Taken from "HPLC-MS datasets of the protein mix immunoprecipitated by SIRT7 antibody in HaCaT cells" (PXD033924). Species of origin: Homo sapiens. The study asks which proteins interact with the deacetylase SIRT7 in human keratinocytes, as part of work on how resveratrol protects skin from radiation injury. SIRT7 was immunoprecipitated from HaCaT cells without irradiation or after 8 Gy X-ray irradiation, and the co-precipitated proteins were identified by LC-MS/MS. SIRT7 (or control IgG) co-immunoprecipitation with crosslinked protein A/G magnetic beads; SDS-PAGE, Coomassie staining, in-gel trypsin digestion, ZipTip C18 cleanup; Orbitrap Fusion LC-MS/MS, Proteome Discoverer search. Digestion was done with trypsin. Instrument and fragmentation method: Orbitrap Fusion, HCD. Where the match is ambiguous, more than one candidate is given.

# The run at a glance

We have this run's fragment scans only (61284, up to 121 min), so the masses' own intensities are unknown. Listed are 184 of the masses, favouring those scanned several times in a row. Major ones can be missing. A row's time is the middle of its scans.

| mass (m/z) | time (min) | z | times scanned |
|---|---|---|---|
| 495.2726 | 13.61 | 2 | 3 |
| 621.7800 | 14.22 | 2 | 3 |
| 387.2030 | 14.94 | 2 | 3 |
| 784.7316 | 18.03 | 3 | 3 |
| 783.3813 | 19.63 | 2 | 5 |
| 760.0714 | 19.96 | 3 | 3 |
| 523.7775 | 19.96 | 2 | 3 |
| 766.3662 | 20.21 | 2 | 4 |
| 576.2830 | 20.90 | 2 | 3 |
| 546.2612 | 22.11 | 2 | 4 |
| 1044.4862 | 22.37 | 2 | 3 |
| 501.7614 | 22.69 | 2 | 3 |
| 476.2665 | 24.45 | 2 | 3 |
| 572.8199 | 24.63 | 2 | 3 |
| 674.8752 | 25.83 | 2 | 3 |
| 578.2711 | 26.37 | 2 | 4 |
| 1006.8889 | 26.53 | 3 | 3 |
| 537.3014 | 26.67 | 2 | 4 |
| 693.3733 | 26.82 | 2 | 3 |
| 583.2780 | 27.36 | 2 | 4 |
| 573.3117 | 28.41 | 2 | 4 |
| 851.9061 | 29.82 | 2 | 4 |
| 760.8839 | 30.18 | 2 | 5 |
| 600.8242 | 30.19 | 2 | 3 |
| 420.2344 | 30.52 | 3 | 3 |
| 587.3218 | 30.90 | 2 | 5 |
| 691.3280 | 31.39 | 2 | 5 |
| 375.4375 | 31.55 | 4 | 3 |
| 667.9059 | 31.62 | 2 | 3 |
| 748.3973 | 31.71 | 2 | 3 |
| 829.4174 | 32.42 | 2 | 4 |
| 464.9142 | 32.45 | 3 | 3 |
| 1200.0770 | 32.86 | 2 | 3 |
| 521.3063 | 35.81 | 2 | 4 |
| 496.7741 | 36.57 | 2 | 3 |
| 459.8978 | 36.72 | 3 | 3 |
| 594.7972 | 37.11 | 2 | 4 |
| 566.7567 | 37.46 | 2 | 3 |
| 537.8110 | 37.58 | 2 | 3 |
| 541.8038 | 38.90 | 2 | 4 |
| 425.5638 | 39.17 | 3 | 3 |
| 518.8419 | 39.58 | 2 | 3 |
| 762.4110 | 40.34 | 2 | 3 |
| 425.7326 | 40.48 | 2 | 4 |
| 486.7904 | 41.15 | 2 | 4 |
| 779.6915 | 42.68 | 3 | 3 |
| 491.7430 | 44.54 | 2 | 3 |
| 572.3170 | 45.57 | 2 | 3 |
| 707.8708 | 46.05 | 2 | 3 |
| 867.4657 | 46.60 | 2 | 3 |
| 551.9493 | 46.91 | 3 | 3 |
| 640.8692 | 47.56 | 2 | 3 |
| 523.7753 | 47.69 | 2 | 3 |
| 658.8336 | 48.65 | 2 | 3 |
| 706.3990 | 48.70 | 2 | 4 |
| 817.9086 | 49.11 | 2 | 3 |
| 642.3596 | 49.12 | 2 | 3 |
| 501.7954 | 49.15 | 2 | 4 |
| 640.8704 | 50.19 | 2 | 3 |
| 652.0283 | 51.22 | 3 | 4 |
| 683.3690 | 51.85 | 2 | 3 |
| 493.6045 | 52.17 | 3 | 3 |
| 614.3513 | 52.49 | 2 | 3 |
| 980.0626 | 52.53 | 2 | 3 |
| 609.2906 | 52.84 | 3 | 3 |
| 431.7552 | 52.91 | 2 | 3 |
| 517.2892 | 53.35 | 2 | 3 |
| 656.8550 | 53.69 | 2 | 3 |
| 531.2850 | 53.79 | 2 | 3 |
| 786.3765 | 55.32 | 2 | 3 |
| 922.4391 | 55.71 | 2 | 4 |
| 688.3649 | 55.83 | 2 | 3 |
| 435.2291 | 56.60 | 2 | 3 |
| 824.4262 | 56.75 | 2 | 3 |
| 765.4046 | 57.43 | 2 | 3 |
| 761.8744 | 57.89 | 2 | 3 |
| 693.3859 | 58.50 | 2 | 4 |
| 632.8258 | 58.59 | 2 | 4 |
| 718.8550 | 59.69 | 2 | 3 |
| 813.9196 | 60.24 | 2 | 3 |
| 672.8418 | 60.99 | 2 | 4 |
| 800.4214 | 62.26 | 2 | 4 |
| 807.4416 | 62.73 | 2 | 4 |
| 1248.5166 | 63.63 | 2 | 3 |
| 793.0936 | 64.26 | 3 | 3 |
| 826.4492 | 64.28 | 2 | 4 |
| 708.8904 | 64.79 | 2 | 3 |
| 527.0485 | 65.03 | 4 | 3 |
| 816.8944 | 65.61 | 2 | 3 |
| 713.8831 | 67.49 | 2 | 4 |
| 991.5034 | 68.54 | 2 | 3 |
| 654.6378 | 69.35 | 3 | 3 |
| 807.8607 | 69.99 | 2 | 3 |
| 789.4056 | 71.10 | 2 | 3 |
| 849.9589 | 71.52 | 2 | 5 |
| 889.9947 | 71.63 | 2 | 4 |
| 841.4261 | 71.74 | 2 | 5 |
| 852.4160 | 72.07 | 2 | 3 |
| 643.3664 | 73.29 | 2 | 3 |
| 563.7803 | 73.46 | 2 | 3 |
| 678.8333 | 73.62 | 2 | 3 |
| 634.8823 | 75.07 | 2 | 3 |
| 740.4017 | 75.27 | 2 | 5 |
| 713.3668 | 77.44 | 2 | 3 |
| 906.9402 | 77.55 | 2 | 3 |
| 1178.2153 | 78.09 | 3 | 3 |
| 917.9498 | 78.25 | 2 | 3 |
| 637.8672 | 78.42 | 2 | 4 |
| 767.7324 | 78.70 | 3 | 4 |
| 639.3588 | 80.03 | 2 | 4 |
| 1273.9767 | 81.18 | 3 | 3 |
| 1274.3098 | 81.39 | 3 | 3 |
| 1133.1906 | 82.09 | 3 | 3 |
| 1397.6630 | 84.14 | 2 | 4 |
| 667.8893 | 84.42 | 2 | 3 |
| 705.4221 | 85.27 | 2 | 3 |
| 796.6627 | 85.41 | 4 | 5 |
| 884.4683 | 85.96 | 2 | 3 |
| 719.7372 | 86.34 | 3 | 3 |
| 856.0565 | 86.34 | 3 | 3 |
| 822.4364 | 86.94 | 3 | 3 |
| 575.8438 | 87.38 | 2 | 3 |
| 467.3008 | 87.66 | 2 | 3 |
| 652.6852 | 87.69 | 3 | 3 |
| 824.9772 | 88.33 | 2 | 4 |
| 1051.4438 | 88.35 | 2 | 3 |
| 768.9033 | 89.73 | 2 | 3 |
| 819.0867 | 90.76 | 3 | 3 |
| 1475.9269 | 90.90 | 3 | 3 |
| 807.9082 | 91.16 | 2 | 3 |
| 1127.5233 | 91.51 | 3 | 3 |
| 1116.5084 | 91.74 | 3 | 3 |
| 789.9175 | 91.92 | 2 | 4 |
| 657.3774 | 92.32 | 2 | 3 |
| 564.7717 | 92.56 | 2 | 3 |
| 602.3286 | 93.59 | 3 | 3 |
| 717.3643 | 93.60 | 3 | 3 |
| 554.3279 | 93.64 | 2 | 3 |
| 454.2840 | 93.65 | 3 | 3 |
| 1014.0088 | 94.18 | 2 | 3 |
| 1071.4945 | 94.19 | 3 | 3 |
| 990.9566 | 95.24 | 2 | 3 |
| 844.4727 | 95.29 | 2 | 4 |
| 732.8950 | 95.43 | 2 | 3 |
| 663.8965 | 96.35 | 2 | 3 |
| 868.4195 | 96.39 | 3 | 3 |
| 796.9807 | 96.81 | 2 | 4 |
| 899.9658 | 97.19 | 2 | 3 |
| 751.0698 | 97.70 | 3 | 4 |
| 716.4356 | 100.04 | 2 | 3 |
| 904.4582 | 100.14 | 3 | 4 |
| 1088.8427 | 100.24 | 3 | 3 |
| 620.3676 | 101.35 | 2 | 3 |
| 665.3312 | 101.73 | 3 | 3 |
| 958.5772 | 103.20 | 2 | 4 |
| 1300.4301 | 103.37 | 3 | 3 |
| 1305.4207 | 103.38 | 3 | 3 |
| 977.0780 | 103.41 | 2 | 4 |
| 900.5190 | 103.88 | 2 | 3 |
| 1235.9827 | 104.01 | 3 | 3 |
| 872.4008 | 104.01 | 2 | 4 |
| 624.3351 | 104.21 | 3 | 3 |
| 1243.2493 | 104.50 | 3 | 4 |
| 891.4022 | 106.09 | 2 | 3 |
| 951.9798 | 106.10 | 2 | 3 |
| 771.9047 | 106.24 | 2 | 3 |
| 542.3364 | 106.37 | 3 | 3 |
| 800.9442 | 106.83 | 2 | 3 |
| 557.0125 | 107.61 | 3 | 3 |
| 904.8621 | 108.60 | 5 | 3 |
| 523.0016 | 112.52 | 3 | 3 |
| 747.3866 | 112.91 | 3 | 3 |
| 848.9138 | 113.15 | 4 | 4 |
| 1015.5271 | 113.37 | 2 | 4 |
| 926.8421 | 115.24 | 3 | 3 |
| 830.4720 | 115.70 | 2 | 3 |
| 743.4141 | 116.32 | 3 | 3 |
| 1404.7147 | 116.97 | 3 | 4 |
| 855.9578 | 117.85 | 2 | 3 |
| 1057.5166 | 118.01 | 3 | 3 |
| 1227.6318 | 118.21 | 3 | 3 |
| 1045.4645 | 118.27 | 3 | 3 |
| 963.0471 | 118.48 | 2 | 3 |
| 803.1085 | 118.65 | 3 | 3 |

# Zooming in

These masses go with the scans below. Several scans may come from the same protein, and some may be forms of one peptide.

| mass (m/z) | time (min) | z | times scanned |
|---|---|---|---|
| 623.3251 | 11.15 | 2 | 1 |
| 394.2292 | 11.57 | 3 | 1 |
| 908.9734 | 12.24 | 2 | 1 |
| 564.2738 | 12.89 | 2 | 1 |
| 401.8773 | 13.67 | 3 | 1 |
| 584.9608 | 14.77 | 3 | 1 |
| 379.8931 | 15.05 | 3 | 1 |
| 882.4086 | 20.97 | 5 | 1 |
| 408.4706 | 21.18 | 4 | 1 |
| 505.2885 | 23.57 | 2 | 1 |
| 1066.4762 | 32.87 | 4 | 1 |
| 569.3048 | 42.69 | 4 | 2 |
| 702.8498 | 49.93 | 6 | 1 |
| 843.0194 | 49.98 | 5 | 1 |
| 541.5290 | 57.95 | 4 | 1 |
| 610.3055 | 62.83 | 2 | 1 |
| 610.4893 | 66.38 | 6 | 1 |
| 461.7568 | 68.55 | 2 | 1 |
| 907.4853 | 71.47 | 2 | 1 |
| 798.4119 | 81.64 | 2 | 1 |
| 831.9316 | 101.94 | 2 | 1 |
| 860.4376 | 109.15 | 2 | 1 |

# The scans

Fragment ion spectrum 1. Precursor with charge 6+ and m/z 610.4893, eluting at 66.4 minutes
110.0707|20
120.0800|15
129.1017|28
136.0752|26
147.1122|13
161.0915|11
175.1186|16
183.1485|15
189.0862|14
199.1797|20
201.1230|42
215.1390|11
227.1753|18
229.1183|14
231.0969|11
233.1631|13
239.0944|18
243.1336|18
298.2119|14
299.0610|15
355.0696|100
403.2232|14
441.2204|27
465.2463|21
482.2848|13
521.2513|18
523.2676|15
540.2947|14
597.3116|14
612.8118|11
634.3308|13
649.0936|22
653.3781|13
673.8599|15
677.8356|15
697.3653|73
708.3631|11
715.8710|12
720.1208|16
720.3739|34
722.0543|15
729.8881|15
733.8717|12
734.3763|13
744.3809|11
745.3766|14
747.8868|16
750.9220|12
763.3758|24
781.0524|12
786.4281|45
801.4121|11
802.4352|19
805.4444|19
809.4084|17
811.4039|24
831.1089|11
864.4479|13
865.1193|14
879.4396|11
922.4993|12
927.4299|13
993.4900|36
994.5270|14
Proposed sequence: KPWQLQGEVTAQKRPENSLLEETLHFDHAVR isolated at M+1
Assignment confidence: 0.85
Other contenders: anything else (0.15)
From: U3 small nucleolar ribonucleoprotein protein MPP10 (MPHOSPH10, O00566)
Marked peaks:
imm. H: 110.07
imm. F: 120.08
y_1: 175.12
y_7²⁺: 441.22
y_4: 482.28
b_4-NH3: 523.27
b_4: 540.29
y_5: 597.31
y_10²⁺: 612.81
b_5: 653.38
y_12²⁺: 733.87
y_12²⁺ M+1: 734.38
y_6: 744.38
y_22³⁺: 864.45
y_8: 994.53

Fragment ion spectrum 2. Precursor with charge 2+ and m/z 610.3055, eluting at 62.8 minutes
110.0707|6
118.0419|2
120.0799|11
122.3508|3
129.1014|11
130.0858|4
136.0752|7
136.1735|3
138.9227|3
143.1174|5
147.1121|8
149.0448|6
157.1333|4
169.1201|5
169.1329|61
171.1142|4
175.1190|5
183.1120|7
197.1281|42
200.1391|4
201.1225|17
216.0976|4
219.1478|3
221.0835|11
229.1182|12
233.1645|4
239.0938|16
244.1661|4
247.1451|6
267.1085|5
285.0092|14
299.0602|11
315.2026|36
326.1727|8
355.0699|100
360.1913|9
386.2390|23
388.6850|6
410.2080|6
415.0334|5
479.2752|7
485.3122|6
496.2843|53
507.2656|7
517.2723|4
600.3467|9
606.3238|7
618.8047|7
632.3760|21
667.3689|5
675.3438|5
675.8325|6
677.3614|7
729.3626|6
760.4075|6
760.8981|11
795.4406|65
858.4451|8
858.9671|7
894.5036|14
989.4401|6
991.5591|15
Proposed sequence: unknown
Seems to contain ions of: LDPVYFVAPAK [z=2] - y_1 147.11, b_2 229.12, y_3 315.20, b_3 326.17, y_4 386.24, y_6 632.38, y_7 795.44, y_8 894.50, y_9 991.56

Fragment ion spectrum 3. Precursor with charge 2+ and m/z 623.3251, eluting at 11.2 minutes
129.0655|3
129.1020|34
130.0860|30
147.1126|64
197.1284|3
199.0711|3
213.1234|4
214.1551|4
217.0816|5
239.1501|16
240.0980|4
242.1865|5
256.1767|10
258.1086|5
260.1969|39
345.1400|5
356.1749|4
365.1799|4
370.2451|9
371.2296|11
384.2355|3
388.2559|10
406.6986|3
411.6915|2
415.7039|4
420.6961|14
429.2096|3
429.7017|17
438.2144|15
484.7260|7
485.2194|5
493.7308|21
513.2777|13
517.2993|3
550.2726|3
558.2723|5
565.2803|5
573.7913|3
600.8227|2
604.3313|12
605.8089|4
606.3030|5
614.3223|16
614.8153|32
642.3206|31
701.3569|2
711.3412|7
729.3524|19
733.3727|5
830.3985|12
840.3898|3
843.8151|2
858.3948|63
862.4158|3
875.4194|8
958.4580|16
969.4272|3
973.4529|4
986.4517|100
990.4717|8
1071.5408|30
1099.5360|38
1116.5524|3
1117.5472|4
Proposed sequence: VRQEESEQIK
Assignment confidence: 0.99
Other contenders: n/a
From: Keratin, type II cytoskeletal 7 (KRT7, P08729) (or a close relative)
Marked peaks:
y_1-H2O: 129.10
y_1-NH3: 130.09
y_1: 147.11
internal ES-H2O: 199.07
internal ES: 217.08
b_2-NH3: 239.15
internal QE-H2O: 240.10
y_2-H2O: 242.19
b_2: 256.18
internal QE: 258.11
y_2: 260.20
internal SEQ: 345.14
b_6-H2O²⁺: 356.17
b_6²⁺: 365.18
y_3-H2O: 370.25
y_3-NH3: 371.23
b_3: 384.24
y_3: 388.26
b_7-H2O²⁺: 420.70
b_7²⁺: 429.70
b_8-H2O²⁺: 484.73
b_8-NH3²⁺: 485.22
b_8²⁺: 493.73
b_4: 513.28
y_4: 517.30
b_9²⁺: 550.27
y_9-NH3²⁺: 565.28
y_9²⁺: 573.79
y_5: 604.33
precursor-H2O²⁺: 614.32
precursor-NH3²⁺: 614.82
b_5: 642.32
a_6: 701.36
b_6-H2O: 711.34
b_6: 729.35
y_6: 733.37
a_7: 830.40
b_7-H2O: 840.39
b_7: 858.39
y_7: 862.42
a_8: 958.46
b_8-NH3: 969.43
y_8-NH3: 973.45
b_8: 986.45
y_8: 990.47
a_9: 1071.54
b_9: 1099.54

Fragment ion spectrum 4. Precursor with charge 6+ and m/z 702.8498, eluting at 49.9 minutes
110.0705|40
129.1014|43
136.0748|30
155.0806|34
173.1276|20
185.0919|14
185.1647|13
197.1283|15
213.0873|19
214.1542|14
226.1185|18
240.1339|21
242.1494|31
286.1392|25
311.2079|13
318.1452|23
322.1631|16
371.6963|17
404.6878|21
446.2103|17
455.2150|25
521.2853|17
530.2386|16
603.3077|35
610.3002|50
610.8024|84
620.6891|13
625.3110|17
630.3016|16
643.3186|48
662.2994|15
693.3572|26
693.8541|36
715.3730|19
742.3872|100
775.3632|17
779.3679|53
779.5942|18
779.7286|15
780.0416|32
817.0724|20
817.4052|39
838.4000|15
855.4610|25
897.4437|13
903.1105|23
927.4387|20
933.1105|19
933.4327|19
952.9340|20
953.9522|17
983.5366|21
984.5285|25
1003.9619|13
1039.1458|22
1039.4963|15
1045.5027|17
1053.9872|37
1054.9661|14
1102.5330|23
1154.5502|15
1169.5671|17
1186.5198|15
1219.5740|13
Proposed sequence: HYQTLVIQLPGYPQHQTVTTTEITHHGTC[+71.0371]QDVNHNK isolated at M+2
Assignment confidence: 0.85
Other contenders: anything else (0.15)
From: Desmoplakin (DSP, P15924)
Marked peaks:
imm. H: 110.07
y_1-H2O: 129.10
imm. Y: 136.07
internal PGY: 318.15
b_5²⁺: 322.16
b_6²⁺: 371.70
b_4: 530.24
b_5-H2O: 625.31
b_5: 643.32
y_11²⁺: 662.30
b_6: 742.39
b_7: 855.46
y_24³⁺: 933.11
y_16²⁺: 952.93
b_8: 983.54
y_18²⁺: 1053.99
y_10: 1186.52

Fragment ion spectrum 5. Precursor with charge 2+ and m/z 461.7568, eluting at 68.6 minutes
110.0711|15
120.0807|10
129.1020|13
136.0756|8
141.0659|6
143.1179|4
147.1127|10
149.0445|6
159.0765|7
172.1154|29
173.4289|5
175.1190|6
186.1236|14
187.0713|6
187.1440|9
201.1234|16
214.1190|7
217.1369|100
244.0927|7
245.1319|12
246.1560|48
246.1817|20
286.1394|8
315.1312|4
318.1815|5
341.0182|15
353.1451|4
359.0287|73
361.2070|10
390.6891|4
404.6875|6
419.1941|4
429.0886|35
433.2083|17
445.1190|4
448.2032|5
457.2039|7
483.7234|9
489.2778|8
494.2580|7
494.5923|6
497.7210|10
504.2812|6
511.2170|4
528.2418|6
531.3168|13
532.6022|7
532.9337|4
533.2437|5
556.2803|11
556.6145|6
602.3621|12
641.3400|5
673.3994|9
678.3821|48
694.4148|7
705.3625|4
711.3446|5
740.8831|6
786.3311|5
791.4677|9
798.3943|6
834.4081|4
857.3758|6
Proposed sequence: MIFGIDVK
Assignment confidence: 0.99
Other contenders: n/a
From: Melanoma-associated antigen 4 (MAGEA4, P43358)
Marked peaks:
imm. F: 120.08
y_1-H2O: 129.10
y_1: 147.11
a_2: 217.14
b_2: 245.13
y_2: 246.18
internal GID: 286.14
internal IFG: 318.18
y_3: 361.21
internal FGID: 433.21
y_5: 531.32
y_6: 678.38
y_7: 791.47

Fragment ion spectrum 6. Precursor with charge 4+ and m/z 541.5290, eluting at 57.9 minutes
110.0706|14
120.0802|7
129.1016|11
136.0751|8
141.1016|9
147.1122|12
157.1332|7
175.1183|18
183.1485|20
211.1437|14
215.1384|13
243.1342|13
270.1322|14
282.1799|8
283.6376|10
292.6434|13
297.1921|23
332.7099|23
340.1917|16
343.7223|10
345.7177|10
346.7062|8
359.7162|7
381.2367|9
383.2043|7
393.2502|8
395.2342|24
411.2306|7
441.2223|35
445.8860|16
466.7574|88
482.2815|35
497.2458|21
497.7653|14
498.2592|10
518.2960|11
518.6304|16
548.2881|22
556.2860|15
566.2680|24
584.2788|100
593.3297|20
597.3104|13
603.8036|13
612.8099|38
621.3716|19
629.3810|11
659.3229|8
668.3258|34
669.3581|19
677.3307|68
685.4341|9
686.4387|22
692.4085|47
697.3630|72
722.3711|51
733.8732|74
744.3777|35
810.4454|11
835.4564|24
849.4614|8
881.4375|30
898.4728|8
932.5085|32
Proposed sequence: RPENSLLEETLHFDHAVR
Assignment confidence: 0.99
Other contenders: n/a
From: U3 small nucleolar ribonucleoprotein protein MPP10 (MPHOSPH10, O00566)
Marked peaks:
imm. H: 110.07
imm. F: 120.08
y_1: 175.12
internal TL: 215.14
internal LE: 243.13
b_5-H2O²⁺: 283.64
b_5²⁺: 292.64
b_3: 383.20
y_7²⁺: 441.22
y_4: 482.28
b_4: 497.25
y_8²⁺: 497.77
y_9²⁺: 548.29
y_14³⁺: 556.29
b_5-H2O: 566.27
b_5: 584.28
y_5: 597.31
y_10-H2O²⁺: 603.80
y_10²⁺: 612.81
y_11-H2O²⁺: 668.33
y_11²⁺: 677.33
b_6: 697.36
y_12²⁺: 733.87
y_6: 744.38
b_7: 810.45
y_7: 881.44

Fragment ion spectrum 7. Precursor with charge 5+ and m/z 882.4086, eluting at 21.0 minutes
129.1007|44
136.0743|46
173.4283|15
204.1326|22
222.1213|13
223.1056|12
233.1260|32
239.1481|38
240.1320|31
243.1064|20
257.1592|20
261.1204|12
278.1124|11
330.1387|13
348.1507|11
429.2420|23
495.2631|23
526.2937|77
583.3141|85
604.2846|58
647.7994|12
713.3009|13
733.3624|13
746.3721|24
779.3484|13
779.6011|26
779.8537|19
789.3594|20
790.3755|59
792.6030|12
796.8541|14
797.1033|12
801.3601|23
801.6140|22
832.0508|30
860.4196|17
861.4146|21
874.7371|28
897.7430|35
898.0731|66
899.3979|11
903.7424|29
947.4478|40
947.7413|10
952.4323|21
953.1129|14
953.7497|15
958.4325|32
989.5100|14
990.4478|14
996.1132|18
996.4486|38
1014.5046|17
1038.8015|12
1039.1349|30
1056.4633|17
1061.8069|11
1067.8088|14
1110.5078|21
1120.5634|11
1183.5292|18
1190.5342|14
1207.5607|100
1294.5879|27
Proposed sequence: KQPHGGQQKPSYGSGYQSHQGQQQSYNQSPYSNYGPPQGK
Assignment confidence: 0.90
Other contenders: n/a
From: Interleukin enhancer-binding factor 3 (ILF3, Q12906)
Marked peaks:
y_1-H2O: 129.10
imm. Y: 136.07
y_2: 204.13
internal PY-CO: 233.13
b_2-H2O: 239.15
b_2-NH3: 240.13
internal NQ: 243.11
b_2: 257.16
internal PY: 261.12
internal YN: 278.11
internal NQS: 330.14
internal PSY: 348.15
y_4: 429.24
b_9²⁺: 495.26
y_5: 526.29
y_6: 583.31
y_11²⁺: 604.28
y_12²⁺: 647.80
b_7: 733.36
y_7: 746.37
b_22³⁺: 789.36
b_23³⁺: 832.05
y_8: 860.42
b_8: 861.41
b_24³⁺: 874.74
b_25³⁺: 903.74
y_9: 947.45
b_9: 989.51
b_27³⁺: 996.11
b_27³⁺ M+1: 996.45
b_28³⁺: 1038.80
b_28³⁺ M+1: 1039.13
b_29³⁺: 1067.81
y_10: 1110.51
b_32³⁺: 1183.53
y_11-NH3: 1190.53
y_11: 1207.56
y_12: 1294.59

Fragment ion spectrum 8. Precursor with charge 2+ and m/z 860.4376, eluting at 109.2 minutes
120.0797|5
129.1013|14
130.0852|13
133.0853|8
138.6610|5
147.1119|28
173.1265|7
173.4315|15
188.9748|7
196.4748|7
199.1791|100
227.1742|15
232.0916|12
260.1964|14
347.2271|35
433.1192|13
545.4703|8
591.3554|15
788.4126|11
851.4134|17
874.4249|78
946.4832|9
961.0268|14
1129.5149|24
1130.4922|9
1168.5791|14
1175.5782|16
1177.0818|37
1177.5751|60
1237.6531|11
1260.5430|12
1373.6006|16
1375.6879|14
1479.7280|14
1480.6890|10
Proposed sequence: SGSLSLTQFADMISLK and a sodium ion in place of a proton (+21.982 Da), position not fixed by the fragments
Assignment confidence: 0.90
Other contenders: n/a
From: Desmoplakin (DSP, P15924)
Marked peaks:
imm. F: 120.08
y_1-H2O: 129.10
y_1-NH3: 130.09
y_1: 147.11
b_3: 232.09
y_2: 260.20
y_3: 347.23
y_5: 591.36
y_14²⁺: 788.41
precursor-H2O²⁺: 851.41
y_8: 946.48
b_11: 1129.51
y_10: 1175.58
b_12: 1260.54
y_12: 1375.69

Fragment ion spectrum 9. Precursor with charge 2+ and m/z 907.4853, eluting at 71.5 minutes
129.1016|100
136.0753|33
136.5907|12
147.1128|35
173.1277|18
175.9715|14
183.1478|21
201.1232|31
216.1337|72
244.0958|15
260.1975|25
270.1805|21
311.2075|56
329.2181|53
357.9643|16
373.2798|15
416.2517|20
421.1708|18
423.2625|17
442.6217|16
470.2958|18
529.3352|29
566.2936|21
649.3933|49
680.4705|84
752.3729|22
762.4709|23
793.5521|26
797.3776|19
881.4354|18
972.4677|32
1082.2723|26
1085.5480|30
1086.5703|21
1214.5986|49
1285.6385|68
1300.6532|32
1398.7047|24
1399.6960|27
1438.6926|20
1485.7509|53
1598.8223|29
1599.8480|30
Proposed sequence: SKLSLAEIYEQEYIK
Assignment confidence: 0.99
Other contenders: n/a
From: U3 small nucleolar ribonucleoprotein protein MPP10 (MPHOSPH10, O00566)
Marked peaks:
y_1-H2O: 129.10
imm. Y: 136.08
y_1: 147.11
internal LS-CO: 173.13
internal LS: 201.12
b_2: 216.13
y_2: 260.20
b_3-H2O: 311.21
b_3: 329.22
b_4: 416.25
internal YEQ: 421.17
y_3: 423.26
b_5: 529.34
y_7: 972.47
y_8: 1085.55
y_9: 1214.60
y_10: 1285.64
y_11: 1398.70
y_11 M+1: 1399.70
y_12: 1485.75
y_13: 1598.82

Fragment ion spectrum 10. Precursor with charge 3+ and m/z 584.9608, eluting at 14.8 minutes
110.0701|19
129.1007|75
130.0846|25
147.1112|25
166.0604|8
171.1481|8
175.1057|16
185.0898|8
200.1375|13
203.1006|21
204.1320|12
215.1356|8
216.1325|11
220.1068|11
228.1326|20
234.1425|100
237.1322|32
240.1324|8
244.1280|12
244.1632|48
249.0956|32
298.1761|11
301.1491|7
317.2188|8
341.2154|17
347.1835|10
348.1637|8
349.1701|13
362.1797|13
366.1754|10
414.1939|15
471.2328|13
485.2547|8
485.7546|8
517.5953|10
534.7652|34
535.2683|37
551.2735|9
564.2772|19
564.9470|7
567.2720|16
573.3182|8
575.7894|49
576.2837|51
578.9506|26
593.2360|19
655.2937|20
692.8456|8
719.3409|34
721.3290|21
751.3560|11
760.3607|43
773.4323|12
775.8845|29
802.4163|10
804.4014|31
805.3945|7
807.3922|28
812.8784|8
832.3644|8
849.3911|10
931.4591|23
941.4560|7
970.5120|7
Proposed sequence: TTIKEISMQKEDDSK
Assignment confidence: 0.99
Other contenders: n/a
From: Desmoplakin (DSP, P15924)
Marked peaks:
y_1-H2O: 129.10
y_1-NH3: 130.08
y_1: 147.11
a_2: 175.11
b_2-H2O: 185.09
b_2: 203.10
y_2-H2O: 216.13
y_2: 234.14
b_3-H2O: 298.18
y_3: 349.17
y_14³⁺: 551.27
b_5: 573.32
precursor-H2O³⁺: 578.95
y_5: 593.24
y_11²⁺: 655.29
y_12²⁺: 719.34
y_6: 721.33
b_13-H2O²⁺: 751.36
b_13²⁺: 760.36
b_7: 773.43
y_13²⁺: 775.88
y_7-NH3: 832.36
y_7: 849.39

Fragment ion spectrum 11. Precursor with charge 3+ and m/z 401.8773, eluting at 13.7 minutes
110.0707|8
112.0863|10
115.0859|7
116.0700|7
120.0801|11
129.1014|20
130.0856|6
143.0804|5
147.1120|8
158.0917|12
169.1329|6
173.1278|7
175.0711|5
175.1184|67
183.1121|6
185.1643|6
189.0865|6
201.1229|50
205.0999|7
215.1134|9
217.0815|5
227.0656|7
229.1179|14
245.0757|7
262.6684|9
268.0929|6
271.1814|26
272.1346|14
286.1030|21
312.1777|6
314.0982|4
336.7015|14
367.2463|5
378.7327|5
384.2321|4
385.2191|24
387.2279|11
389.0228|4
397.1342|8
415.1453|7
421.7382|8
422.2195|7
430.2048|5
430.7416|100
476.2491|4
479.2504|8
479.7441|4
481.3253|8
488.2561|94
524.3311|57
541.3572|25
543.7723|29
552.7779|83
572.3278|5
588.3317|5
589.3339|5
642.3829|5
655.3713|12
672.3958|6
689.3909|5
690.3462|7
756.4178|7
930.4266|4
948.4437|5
Proposed sequence: VEDSTMPIRR
Assignment confidence: 0.99
Other contenders: n/a
From: Heterochromatin protein 1-binding protein 3 (HP1BP3, Q5SSJ5)
Marked peaks:
imm. R-NH3: 112.09
y_1-NH3: 158.09
y_1: 175.12
internal ST: 189.09
a_2: 201.12
internal ED-CO: 217.08
internal ED-H2O: 227.07
b_2: 229.12
internal ED: 245.08
y_4-NH3²⁺: 262.67
y_4²⁺: 271.18
y_5²⁺: 336.70
internal PIR: 367.25
y_6²⁺: 387.23
y_7-H2O²⁺: 421.74
y_7²⁺: 430.74
y_8-H2O²⁺: 479.25
y_8-NH3²⁺: 479.74
y_8²⁺: 488.26
y_4-NH3: 524.33
y_4: 541.36
y_9-H2O²⁺: 543.77
y_9²⁺: 552.78
y_5-NH3: 655.37
y_5: 672.40
y_6-NH3: 756.42

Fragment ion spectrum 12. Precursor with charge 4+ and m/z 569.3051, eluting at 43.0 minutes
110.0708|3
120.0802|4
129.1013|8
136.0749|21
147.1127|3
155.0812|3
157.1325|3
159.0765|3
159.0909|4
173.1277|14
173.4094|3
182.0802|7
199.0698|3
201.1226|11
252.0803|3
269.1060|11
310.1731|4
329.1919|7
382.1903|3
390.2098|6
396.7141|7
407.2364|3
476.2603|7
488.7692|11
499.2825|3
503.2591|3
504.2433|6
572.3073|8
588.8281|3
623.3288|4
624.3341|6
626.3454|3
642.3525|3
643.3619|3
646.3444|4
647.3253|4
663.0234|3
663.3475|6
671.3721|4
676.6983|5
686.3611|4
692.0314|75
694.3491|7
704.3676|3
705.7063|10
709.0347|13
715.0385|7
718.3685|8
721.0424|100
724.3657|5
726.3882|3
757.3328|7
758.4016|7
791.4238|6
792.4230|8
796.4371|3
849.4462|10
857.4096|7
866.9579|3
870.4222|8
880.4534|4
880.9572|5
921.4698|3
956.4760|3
Proposed sequence: LSSARPGGLGSS[Formyl]SLYGLGASRPR
Assignment confidence: 0.70
Other contenders: LSSARPGGLGS[Formyl]SSLYGLGASRPR (0.10); LSSARPGGLGSSS[Formyl]LYGLGASRPR (0.05)
The site of the modification is ambiguous.
From: Keratin, type II cytoskeletal 7 (KRT7, P08729) (or a close relative)
Marked peaks under the best match:
imm. Y: 136.07
internal PG: 155.08
internal SA: 159.08
a_2: 173.13
b_2: 201.12
y_8²⁺: 407.24
y_9²⁺: 488.77
y_11²⁺: 588.83
y_6: 643.36
y_12²⁺: 646.34
y_20³⁺: 663.02
y_21³⁺: 692.03
y_14²⁺: 718.37
y_22³⁺: 721.04
b_8: 726.39
y_8-NH3: 796.44
b_19²⁺: 880.45
b_19²⁺ M+1: 880.96

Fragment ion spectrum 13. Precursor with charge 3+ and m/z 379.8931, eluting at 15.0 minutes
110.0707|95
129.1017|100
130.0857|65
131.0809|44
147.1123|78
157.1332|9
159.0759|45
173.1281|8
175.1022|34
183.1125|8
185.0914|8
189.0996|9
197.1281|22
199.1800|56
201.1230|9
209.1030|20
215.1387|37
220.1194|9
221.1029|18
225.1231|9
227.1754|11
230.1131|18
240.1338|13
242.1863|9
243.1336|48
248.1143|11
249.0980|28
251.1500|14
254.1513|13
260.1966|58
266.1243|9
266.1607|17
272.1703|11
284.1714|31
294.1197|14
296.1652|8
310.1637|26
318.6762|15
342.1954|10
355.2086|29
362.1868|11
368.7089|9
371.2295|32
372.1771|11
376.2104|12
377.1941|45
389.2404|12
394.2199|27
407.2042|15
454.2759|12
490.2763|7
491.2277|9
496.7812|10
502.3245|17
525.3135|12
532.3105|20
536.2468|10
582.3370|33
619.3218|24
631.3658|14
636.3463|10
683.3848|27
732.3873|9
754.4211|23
Proposed sequence: KQHLEIELK
Assignment confidence: 0.99
Other contenders: n/a
From: Desmoplakin (DSP, P15924)
Marked peaks:
imm. H: 110.07
y_1-H2O: 129.10
y_1-NH3: 130.09
y_1: 147.11
b_3-NH3²⁺: 189.10
b_2-NH3: 240.13
y_2-H2O: 242.19
y_2: 260.20
b_5-NH3²⁺: 310.16
b_5²⁺: 318.68
y_3-H2O: 371.23
internal EIE: 372.18
b_3-H2O: 376.21
b_3-NH3: 377.19
y_3: 389.24
b_3: 394.22
b_4-NH3: 490.28
y_4: 502.32
b_5-NH3: 619.32
y_5: 631.37
b_5: 636.35

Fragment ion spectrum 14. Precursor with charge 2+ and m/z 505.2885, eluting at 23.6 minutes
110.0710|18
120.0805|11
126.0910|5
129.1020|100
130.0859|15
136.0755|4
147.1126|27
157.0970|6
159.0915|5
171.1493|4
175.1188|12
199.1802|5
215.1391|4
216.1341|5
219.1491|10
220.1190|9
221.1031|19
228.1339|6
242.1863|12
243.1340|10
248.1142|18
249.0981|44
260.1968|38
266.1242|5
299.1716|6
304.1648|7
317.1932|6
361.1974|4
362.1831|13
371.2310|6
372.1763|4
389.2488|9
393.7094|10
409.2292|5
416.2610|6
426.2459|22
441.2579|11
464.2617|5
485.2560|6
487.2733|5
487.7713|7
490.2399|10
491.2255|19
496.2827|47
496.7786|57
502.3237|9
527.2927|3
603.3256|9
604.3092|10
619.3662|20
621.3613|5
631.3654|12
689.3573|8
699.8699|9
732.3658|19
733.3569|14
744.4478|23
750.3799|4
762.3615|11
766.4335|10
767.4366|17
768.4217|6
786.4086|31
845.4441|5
Compared with scan 13, this peptide measures about 128.10 Da lighter. Recurring here: scan 13's y_1, y_2, y_4 and y_5. Shifted by that mass: scan 13's b_3 to 266.12 (b_2 here).
Proposed sequence: QHLEIELK
Assignment confidence: 0.99
Other contenders: n/a
From: Desmoplakin (DSP, P15924)
Marked peaks:
imm. H: 110.07
y_1-H2O: 129.10
y_1-NH3: 130.09
y_1: 147.11
internal LE-CO: 215.14
y_2-H2O: 242.19
internal LE: 243.13
b_2-H2O: 248.11
b_2-NH3: 249.10
y_2: 260.20
b_2: 266.12
b_3-H2O: 361.20
b_3-NH3: 362.18
y_3-H2O: 371.23
internal EIE: 372.18
y_7²⁺: 441.26
b_4-H2O: 490.24
b_4-NH3: 491.23
precursor-H2O²⁺: 496.28
precursor-NH3²⁺: 496.78
y_4: 502.32
b_5-H2O: 603.33
b_5-NH3: 604.31
y_5: 631.37
b_6-H2O: 732.37
b_6-NH3: 733.36
y_6: 744.45
b_6: 750.38
b_7-H2O: 845.44

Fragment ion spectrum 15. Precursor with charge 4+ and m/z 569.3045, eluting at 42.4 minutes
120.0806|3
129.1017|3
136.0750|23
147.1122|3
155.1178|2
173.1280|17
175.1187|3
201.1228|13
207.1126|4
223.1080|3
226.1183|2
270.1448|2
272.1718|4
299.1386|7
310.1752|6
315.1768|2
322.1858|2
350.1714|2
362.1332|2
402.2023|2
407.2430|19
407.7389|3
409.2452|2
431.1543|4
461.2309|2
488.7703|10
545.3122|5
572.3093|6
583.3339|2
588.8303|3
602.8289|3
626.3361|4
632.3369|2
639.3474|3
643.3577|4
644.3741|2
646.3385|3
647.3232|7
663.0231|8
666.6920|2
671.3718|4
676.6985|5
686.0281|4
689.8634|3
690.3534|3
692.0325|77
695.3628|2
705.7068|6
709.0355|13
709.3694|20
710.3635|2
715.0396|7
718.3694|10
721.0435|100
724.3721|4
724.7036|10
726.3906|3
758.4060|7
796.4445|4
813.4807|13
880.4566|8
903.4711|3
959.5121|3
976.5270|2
Proposed sequence: LSSARPGGLGSS[Formyl]SLYGLGASRPR
Assignment confidence: 0.40
Other contenders: LSSARPGGLGSSS[Formyl]LYGLGASRPR (0.30); LSSARPGGLGS[Formyl]SSLYGLGASRPR (0.20)
The site of the modification is ambiguous.
From: Keratin, type II cytoskeletal 7 (KRT7, P08729) (or a close relative)
Marked peaks under the best match:
imm. Y: 136.08
a_2: 173.13
y_1: 175.12
b_2: 201.12
b_3-H2O: 270.14
y_2: 272.17
internal SAR: 315.18
y_6²⁺: 322.19
y_8²⁺: 407.24
y_9²⁺: 488.77
y_10²⁺: 545.31
y_11²⁺: 588.83
y_6-NH3: 626.34
y_19³⁺: 639.35
y_6: 643.36
y_12²⁺: 646.34
y_20³⁺: 663.02
y_13²⁺: 689.86
y_21³⁺: 692.03
b_8-NH3: 709.37
y_14²⁺: 718.37
y_22³⁺: 721.04
b_8: 726.39
y_8-NH3: 796.44
y_8: 813.48
b_19²⁺: 880.46
y_9-NH3: 959.51
y_9: 976.53

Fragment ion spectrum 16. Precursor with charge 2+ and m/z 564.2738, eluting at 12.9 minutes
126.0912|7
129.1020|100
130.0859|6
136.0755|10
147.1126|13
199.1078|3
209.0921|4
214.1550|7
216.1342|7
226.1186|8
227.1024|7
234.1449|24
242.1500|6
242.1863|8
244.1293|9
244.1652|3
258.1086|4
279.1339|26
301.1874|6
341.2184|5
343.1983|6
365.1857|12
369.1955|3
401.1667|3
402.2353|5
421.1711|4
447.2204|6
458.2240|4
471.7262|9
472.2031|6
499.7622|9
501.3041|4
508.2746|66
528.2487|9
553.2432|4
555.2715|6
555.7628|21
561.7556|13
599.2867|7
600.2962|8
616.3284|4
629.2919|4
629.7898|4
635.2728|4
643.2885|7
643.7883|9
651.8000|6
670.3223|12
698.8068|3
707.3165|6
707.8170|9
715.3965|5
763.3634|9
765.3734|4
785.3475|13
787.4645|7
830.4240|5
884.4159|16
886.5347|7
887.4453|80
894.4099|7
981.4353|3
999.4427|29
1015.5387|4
Proposed sequence: KDVDAAYMSK
Assignment confidence: 0.99
Other contenders: n/a
From: Keratin, type II cytoskeletal 7 (KRT7, P08729) (or a close relative)
Marked peaks:
y_1-H2O: 129.10
y_1-NH3: 130.09
imm. Y: 136.08
y_1: 147.11
a_2: 216.13
b_2-H2O: 226.12
b_2-NH3: 227.10
y_2: 234.14
b_2: 244.13
internal DAA: 258.11
b_3: 343.20
y_3: 365.19
internal DVDA: 401.17
internal DAAY: 421.17
b_4: 458.22
y_4: 528.25
precursor-H2O²⁺: 555.27
precursor-NH3²⁺: 555.76
y_5: 599.29
b_6: 600.30
y_6: 670.32
b_7: 763.36
y_7: 785.35
y_8: 884.42
b_8: 894.41
b_9: 981.44
y_9: 999.44

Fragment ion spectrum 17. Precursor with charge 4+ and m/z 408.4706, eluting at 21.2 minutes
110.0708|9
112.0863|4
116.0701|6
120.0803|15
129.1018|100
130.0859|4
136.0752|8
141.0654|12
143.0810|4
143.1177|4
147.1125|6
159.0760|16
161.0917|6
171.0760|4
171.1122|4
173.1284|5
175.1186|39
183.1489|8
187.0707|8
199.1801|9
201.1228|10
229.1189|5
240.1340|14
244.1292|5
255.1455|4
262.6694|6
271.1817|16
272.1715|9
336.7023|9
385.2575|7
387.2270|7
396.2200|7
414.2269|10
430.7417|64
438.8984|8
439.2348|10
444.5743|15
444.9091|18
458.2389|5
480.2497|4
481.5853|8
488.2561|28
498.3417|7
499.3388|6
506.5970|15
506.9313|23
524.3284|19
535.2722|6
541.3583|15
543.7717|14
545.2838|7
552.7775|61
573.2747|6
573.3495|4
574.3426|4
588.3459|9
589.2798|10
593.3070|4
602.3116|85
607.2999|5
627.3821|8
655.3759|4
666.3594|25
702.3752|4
Relative to scan 11, the neutral mass is about 427.24 Da heavier. Shared peaks include scan 11's y_1, y_4, y_4²⁺, y_5²⁺, y_6²⁺, y_7²⁺, y_8²⁺ and y_9²⁺.
Proposed sequence: LGEKVEDSTMPIRR
Assignment confidence: 0.99
Other contenders: n/a
From: Heterochromatin protein 1-binding protein 3 (HP1BP3, Q5SSJ5)
Marked peaks:
imm. R-NH3: 112.09
a_2: 143.12
internal GE-CO: 159.08
b_2: 171.11
y_1: 175.12
internal GE: 187.07
internal VE-CO: 201.12
internal VE: 229.12
y_4-NH3²⁺: 262.67
y_4²⁺: 271.18
y_5²⁺: 336.70
y_6²⁺: 387.23
y_7²⁺: 430.74
y_11³⁺: 444.57
y_11³⁺ M+1: 444.91
y_8²⁺: 488.26
y_13³⁺: 506.60
y_13³⁺ M+1: 506.93
y_4-NH3: 524.33
y_4: 541.36
y_9-H2O²⁺: 543.77
y_9²⁺: 552.78
y_10-H2O²⁺: 593.31
y_10²⁺: 602.31
y_5-NH3: 655.38
y_11²⁺: 666.36

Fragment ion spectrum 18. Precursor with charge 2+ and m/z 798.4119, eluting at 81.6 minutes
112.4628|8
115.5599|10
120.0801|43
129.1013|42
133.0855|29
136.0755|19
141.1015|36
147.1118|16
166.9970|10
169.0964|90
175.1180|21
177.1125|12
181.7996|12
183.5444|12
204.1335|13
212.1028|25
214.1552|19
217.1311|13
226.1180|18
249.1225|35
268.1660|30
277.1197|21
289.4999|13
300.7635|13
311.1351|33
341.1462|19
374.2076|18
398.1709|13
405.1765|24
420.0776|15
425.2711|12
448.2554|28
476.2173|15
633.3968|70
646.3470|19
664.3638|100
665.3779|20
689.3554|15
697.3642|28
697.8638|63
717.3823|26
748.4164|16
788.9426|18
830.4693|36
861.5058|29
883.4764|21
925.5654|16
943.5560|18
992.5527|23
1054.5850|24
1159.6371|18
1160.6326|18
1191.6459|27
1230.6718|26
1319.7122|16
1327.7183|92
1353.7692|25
Proposed sequence: FEQAQMLDPYLIK
Assignment confidence: 0.99
Other contenders: n/a
From: Anaphase-promoting complex subunit 7 (ANAPC7, Q9UJX3)
Marked peaks:
imm. F: 120.08
y_1-H2O: 129.10
imm. Y: 136.08
y_1: 147.11
a_2: 249.12
b_2: 277.12
internal PYL: 374.21
b_3: 405.18
b_4: 476.22
y_5: 633.40
y_6: 748.42
y_7: 861.51
y_8: 992.55
y_10: 1191.65
y_11: 1319.71

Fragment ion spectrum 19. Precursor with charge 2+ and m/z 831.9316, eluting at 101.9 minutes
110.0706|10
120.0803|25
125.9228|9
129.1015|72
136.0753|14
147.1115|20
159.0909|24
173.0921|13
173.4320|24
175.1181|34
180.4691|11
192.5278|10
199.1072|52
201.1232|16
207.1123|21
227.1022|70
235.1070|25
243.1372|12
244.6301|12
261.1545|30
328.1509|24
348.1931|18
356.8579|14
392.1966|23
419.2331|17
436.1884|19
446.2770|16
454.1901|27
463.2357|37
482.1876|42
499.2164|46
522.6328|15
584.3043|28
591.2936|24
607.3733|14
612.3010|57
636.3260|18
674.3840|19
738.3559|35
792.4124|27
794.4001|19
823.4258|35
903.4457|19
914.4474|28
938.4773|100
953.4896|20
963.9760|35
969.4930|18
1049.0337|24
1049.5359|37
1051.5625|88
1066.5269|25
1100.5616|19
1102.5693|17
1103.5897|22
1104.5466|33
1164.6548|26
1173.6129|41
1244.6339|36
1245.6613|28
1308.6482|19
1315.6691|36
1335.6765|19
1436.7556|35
Proposed sequence: PETGNIISLFQAMNK
Assignment confidence: 0.99
Other contenders: n/a
From: Desmoplakin (DSP, P15924)
Marked peaks:
imm. F: 120.08
y_1-H2O: 129.10
y_1: 147.11
a_2: 199.11
internal IS: 201.12
b_2: 227.10
y_2: 261.15
b_3: 328.15
internal SLF: 348.19
y_3: 392.20
y_4: 463.24
b_5-NH3: 482.19
b_5: 499.22
a_6: 584.30
y_5: 591.29
b_6: 612.30
y_6: 738.36
b_8-H2O: 794.40
precursor-NH3²⁺: 823.43
y_8: 938.48
y_9: 1051.56
y_10: 1164.65
y_13: 1436.76

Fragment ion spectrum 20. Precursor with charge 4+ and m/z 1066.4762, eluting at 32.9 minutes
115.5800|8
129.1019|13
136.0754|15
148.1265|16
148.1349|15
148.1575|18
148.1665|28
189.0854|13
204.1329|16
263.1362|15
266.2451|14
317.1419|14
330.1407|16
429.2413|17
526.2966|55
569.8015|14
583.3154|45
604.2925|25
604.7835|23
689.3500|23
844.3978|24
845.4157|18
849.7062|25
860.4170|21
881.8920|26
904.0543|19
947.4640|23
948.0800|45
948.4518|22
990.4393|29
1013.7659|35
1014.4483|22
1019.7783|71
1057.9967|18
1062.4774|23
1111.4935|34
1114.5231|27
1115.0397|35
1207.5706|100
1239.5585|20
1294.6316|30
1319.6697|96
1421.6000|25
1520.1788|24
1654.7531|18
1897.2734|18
Against scan 7, the neutral mass is about 145.13 Da lighter. The peaks in common include that scan's y_2, y_4, y_5, y_6, y_8, y_9, y_11 and y_11²⁺. Shifted by that mass, divided by the ion's charge: scan 7's b_9 to 844.40 (b_8 here), b_28³⁺ to 990.44 (b_27³⁺ here).
Proposed sequence: [Gln->pyro-Glu]-QPHGGQQKPSYGSGYQSHQGQQQSYNQSPYSNYGPPQGK
Assignment confidence: 0.90
Other contenders: n/a
From: Interleukin enhancer-binding factor 3 (ILF3, Q12906)
Marked peaks:
y_1-H2O: 129.10
imm. Y: 136.08
y_2: 204.13
internal NQS: 330.14
y_4: 429.24
y_5: 526.30
y_6: 583.32
y_11²⁺: 604.29
b_8: 844.40
y_8: 860.42
y_9: 947.46
b_27³⁺: 990.44
y_37⁴⁺: 1014.45
y_20²⁺: 1114.52
y_11: 1207.57
y_12: 1294.63
b_28-NH3²⁺: 1520.18

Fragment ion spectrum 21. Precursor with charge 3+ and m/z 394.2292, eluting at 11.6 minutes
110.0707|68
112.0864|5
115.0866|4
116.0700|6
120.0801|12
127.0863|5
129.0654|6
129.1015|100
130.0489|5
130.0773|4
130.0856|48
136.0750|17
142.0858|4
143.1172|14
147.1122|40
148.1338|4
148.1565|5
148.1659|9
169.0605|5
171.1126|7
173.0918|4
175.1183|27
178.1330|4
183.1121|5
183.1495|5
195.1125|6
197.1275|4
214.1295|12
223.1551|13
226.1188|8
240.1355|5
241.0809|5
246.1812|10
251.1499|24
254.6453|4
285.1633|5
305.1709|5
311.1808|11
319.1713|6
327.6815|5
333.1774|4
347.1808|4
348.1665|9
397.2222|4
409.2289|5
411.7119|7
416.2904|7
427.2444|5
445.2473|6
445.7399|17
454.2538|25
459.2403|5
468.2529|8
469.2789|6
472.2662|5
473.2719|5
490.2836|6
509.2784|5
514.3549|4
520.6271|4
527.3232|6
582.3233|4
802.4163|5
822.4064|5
Proposed sequence: HLKEEQGLVK
Assignment confidence: 0.99
Other contenders: n/a
From: rRNA-processing protein UTP23 homolog (UTP23, Q9BRU9)
Marked peaks:
imm. H: 110.07
y_1-H2O: 129.10
y_1-NH3: 130.09
y_1: 147.11
a_2: 223.16
y_2: 246.18
b_2: 251.15
b_4²⁺: 254.65
b_5²⁺: 319.17
b_7²⁺: 411.71
y_4: 416.29
b_8-H2O²⁺: 459.24
b_8²⁺: 468.25
b_4-H2O: 490.28
b_9-NH3²⁺: 509.28
y_5-NH3: 527.32
y_7: 802.42
b_7: 822.41

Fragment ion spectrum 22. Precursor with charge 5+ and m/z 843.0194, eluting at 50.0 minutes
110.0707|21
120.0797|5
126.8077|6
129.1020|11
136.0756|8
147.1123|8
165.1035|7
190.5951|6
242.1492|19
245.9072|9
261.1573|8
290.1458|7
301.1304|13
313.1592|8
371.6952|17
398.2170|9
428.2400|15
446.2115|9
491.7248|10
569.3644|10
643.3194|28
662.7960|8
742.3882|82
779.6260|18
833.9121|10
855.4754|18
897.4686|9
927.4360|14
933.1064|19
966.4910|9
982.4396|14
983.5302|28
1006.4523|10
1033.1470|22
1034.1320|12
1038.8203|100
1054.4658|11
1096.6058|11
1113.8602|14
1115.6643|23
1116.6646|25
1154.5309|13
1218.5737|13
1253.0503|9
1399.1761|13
Proposed sequence: HYQTLVIQLPGYPQHQTVTTTEITHHGTC[+71.0371]QDVNHNK isolated at M+1
Assignment confidence: 0.65
Other contenders: HYQTLVIQLPGYPQHQTVTTTEITHHGTC[+71.0371]QDVN[+0.9840]HNK (0.15); anything else (0.20)
The 1 Da shift has two readings: isotope or deamidation.
From: Desmoplakin (DSP, P15924)
Marked peaks under the best match:
imm. H: 110.07
y_1-H2O: 129.10
imm. Y: 136.08
y_1: 147.11
internal IQ: 242.15
y_2: 261.16
b_2: 301.13
b_5-H2O²⁺: 313.16
b_6²⁺: 371.70
y_3: 398.22
b_7²⁺: 428.24
b_5: 643.32
b_6: 742.39
b_7: 855.48
y_24³⁺: 933.11
b_8-NH3: 966.49
b_8: 983.53
y_26³⁺: 1006.45
y_27³⁺: 1038.82
b_9: 1096.61
y_24²⁺: 1399.18

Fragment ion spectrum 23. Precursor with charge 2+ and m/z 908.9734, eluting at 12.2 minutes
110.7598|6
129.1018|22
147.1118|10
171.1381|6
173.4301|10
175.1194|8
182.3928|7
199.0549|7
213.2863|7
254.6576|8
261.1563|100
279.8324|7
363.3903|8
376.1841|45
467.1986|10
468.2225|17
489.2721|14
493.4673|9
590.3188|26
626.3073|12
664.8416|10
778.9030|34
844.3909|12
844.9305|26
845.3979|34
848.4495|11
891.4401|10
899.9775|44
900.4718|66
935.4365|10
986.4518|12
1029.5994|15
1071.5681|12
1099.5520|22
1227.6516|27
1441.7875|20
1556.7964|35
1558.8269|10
Compared with scan 3, the neutral mass is about 571.30 Da heavier. The peaks in common include scan 3's b_8, b_9 and y_1.
Proposed sequence: VRQEESEQIKTLN[Deamidated]NK
Assignment confidence: 0.99
Other contenders: n/a
From: Keratin, type II cytoskeletal 7 (KRT7, P08729) (or a close relative)
Marked peaks:
y_1-H2O: 129.10
y_1: 147.11
y_2: 261.16
y_3: 376.18
y_4: 489.27
y_5: 590.32
b_11²⁺: 664.84
b_13²⁺: 778.90
precursor-H2O²⁺: 899.98
precursor-NH3²⁺: 900.47
b_8: 986.45
y_9-NH3: 1071.57
b_9: 1099.55
b_10: 1227.65
b_12: 1441.79
b_13: 1556.80

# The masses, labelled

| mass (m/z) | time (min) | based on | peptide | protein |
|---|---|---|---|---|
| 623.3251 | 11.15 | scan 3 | VRQEESEQIK | KRT7 (or a close relative) |
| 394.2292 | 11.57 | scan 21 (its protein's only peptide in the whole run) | HLKEEQGLVK | UTP23 (rests on one peptide) |
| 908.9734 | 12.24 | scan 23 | VRQEESEQIKTLN[Deamidated]NK | KRT7 (or a close relative) |
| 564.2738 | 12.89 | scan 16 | KDVDAAYMSK | KRT7 (or a close relative) |
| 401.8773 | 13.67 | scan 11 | VEDSTMPIRR | HP1BP3 |
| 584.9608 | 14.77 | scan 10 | TTIKEISMQKEDDSK | DSP |
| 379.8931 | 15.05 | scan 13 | KQHLEIELK | DSP |
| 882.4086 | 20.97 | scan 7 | KQPHGGQQKPSYGSGYQSHQGQQQSYNQSPYSNYGPPQGK | ILF3 |
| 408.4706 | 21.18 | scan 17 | LGEKVEDSTMPIRR | HP1BP3 |
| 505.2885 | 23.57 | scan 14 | QHLEIELK | DSP |
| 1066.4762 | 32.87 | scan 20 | [Gln->pyro-Glu]-QPHGGQQKPSYGSGYQSHQGQQQSYNQSPYSNYGPPQGK | ILF3 |
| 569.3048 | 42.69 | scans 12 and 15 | LSSARPGGLGSS[Formyl]SLYGLGASRPR (site uncertain) | KRT7 (or a close relative) |
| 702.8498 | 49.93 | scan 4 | HYQTLVIQLPGYPQHQTVTTTEITHHGTC[+71.0371]QDVNHNK isolated at M+2 | DSP |
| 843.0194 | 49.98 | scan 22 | HYQTLVIQLPGYPQHQTVTTTEITHHGTC[+71.0371]QDVNHNK isolated at M+1 (uncertain) | DSP |
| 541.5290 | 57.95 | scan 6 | RPENSLLEETLHFDHAVR | MPHOSPH10 |
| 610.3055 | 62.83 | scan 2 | unlabelled | - |
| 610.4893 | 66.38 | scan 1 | KPWQLQGEVTAQKRPENSLLEETLHFDHAVR isolated at M+1 | MPHOSPH10 |
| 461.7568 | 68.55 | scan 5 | MIFGIDVK | MAGEA4 |
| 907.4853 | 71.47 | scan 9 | SKLSLAEIYEQEYIK | MPHOSPH10 |
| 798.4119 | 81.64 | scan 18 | FEQAQMLDPYLIK | ANAPC7 |
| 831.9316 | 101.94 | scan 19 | PETGNIISLFQAMNK | DSP |
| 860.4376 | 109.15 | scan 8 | SGSLSLTQFADMISLK and a sodium ion in place of a proton (+21.982 Da), position not fixed by the fragments | DSP |

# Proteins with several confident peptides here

- Scans 1, 6 and 9: 3 peptides of U3 small nucleolar ribonucleoprotein protein MPP10 (MPHOSPH10, O00566). These scans cover residues 382-412 and 465-479 of its 681 residues.
- Scans 3, 12, 15, 16 and 23: 4 peptides of Keratin, type II cytoskeletal 7 (KRT7, P08729). These scans cover residues 26-48, 87-101 and 199-208 of its 469 residues.
- Scans 4, 8, 10, 13, 14, 19 and 22: 6 peptides of Desmoplakin (DSP, P15924). These scans cover residues 618-653, 1219-1233, 1288-1296, 2342-2356 and 2549-2564 of its 2871 residues.
- Scans 7 and 20: 2 peptides of Interleukin enhancer-binding factor 3 (ILF3, Q12906). These scans cover residues 734-773 of its 894 residues.
- Scans 11 and 17: 2 peptides of Heterochromatin protein 1-binding protein 3 (HP1BP3, Q5SSJ5). These scans cover residues 30-43 of its 553 residues.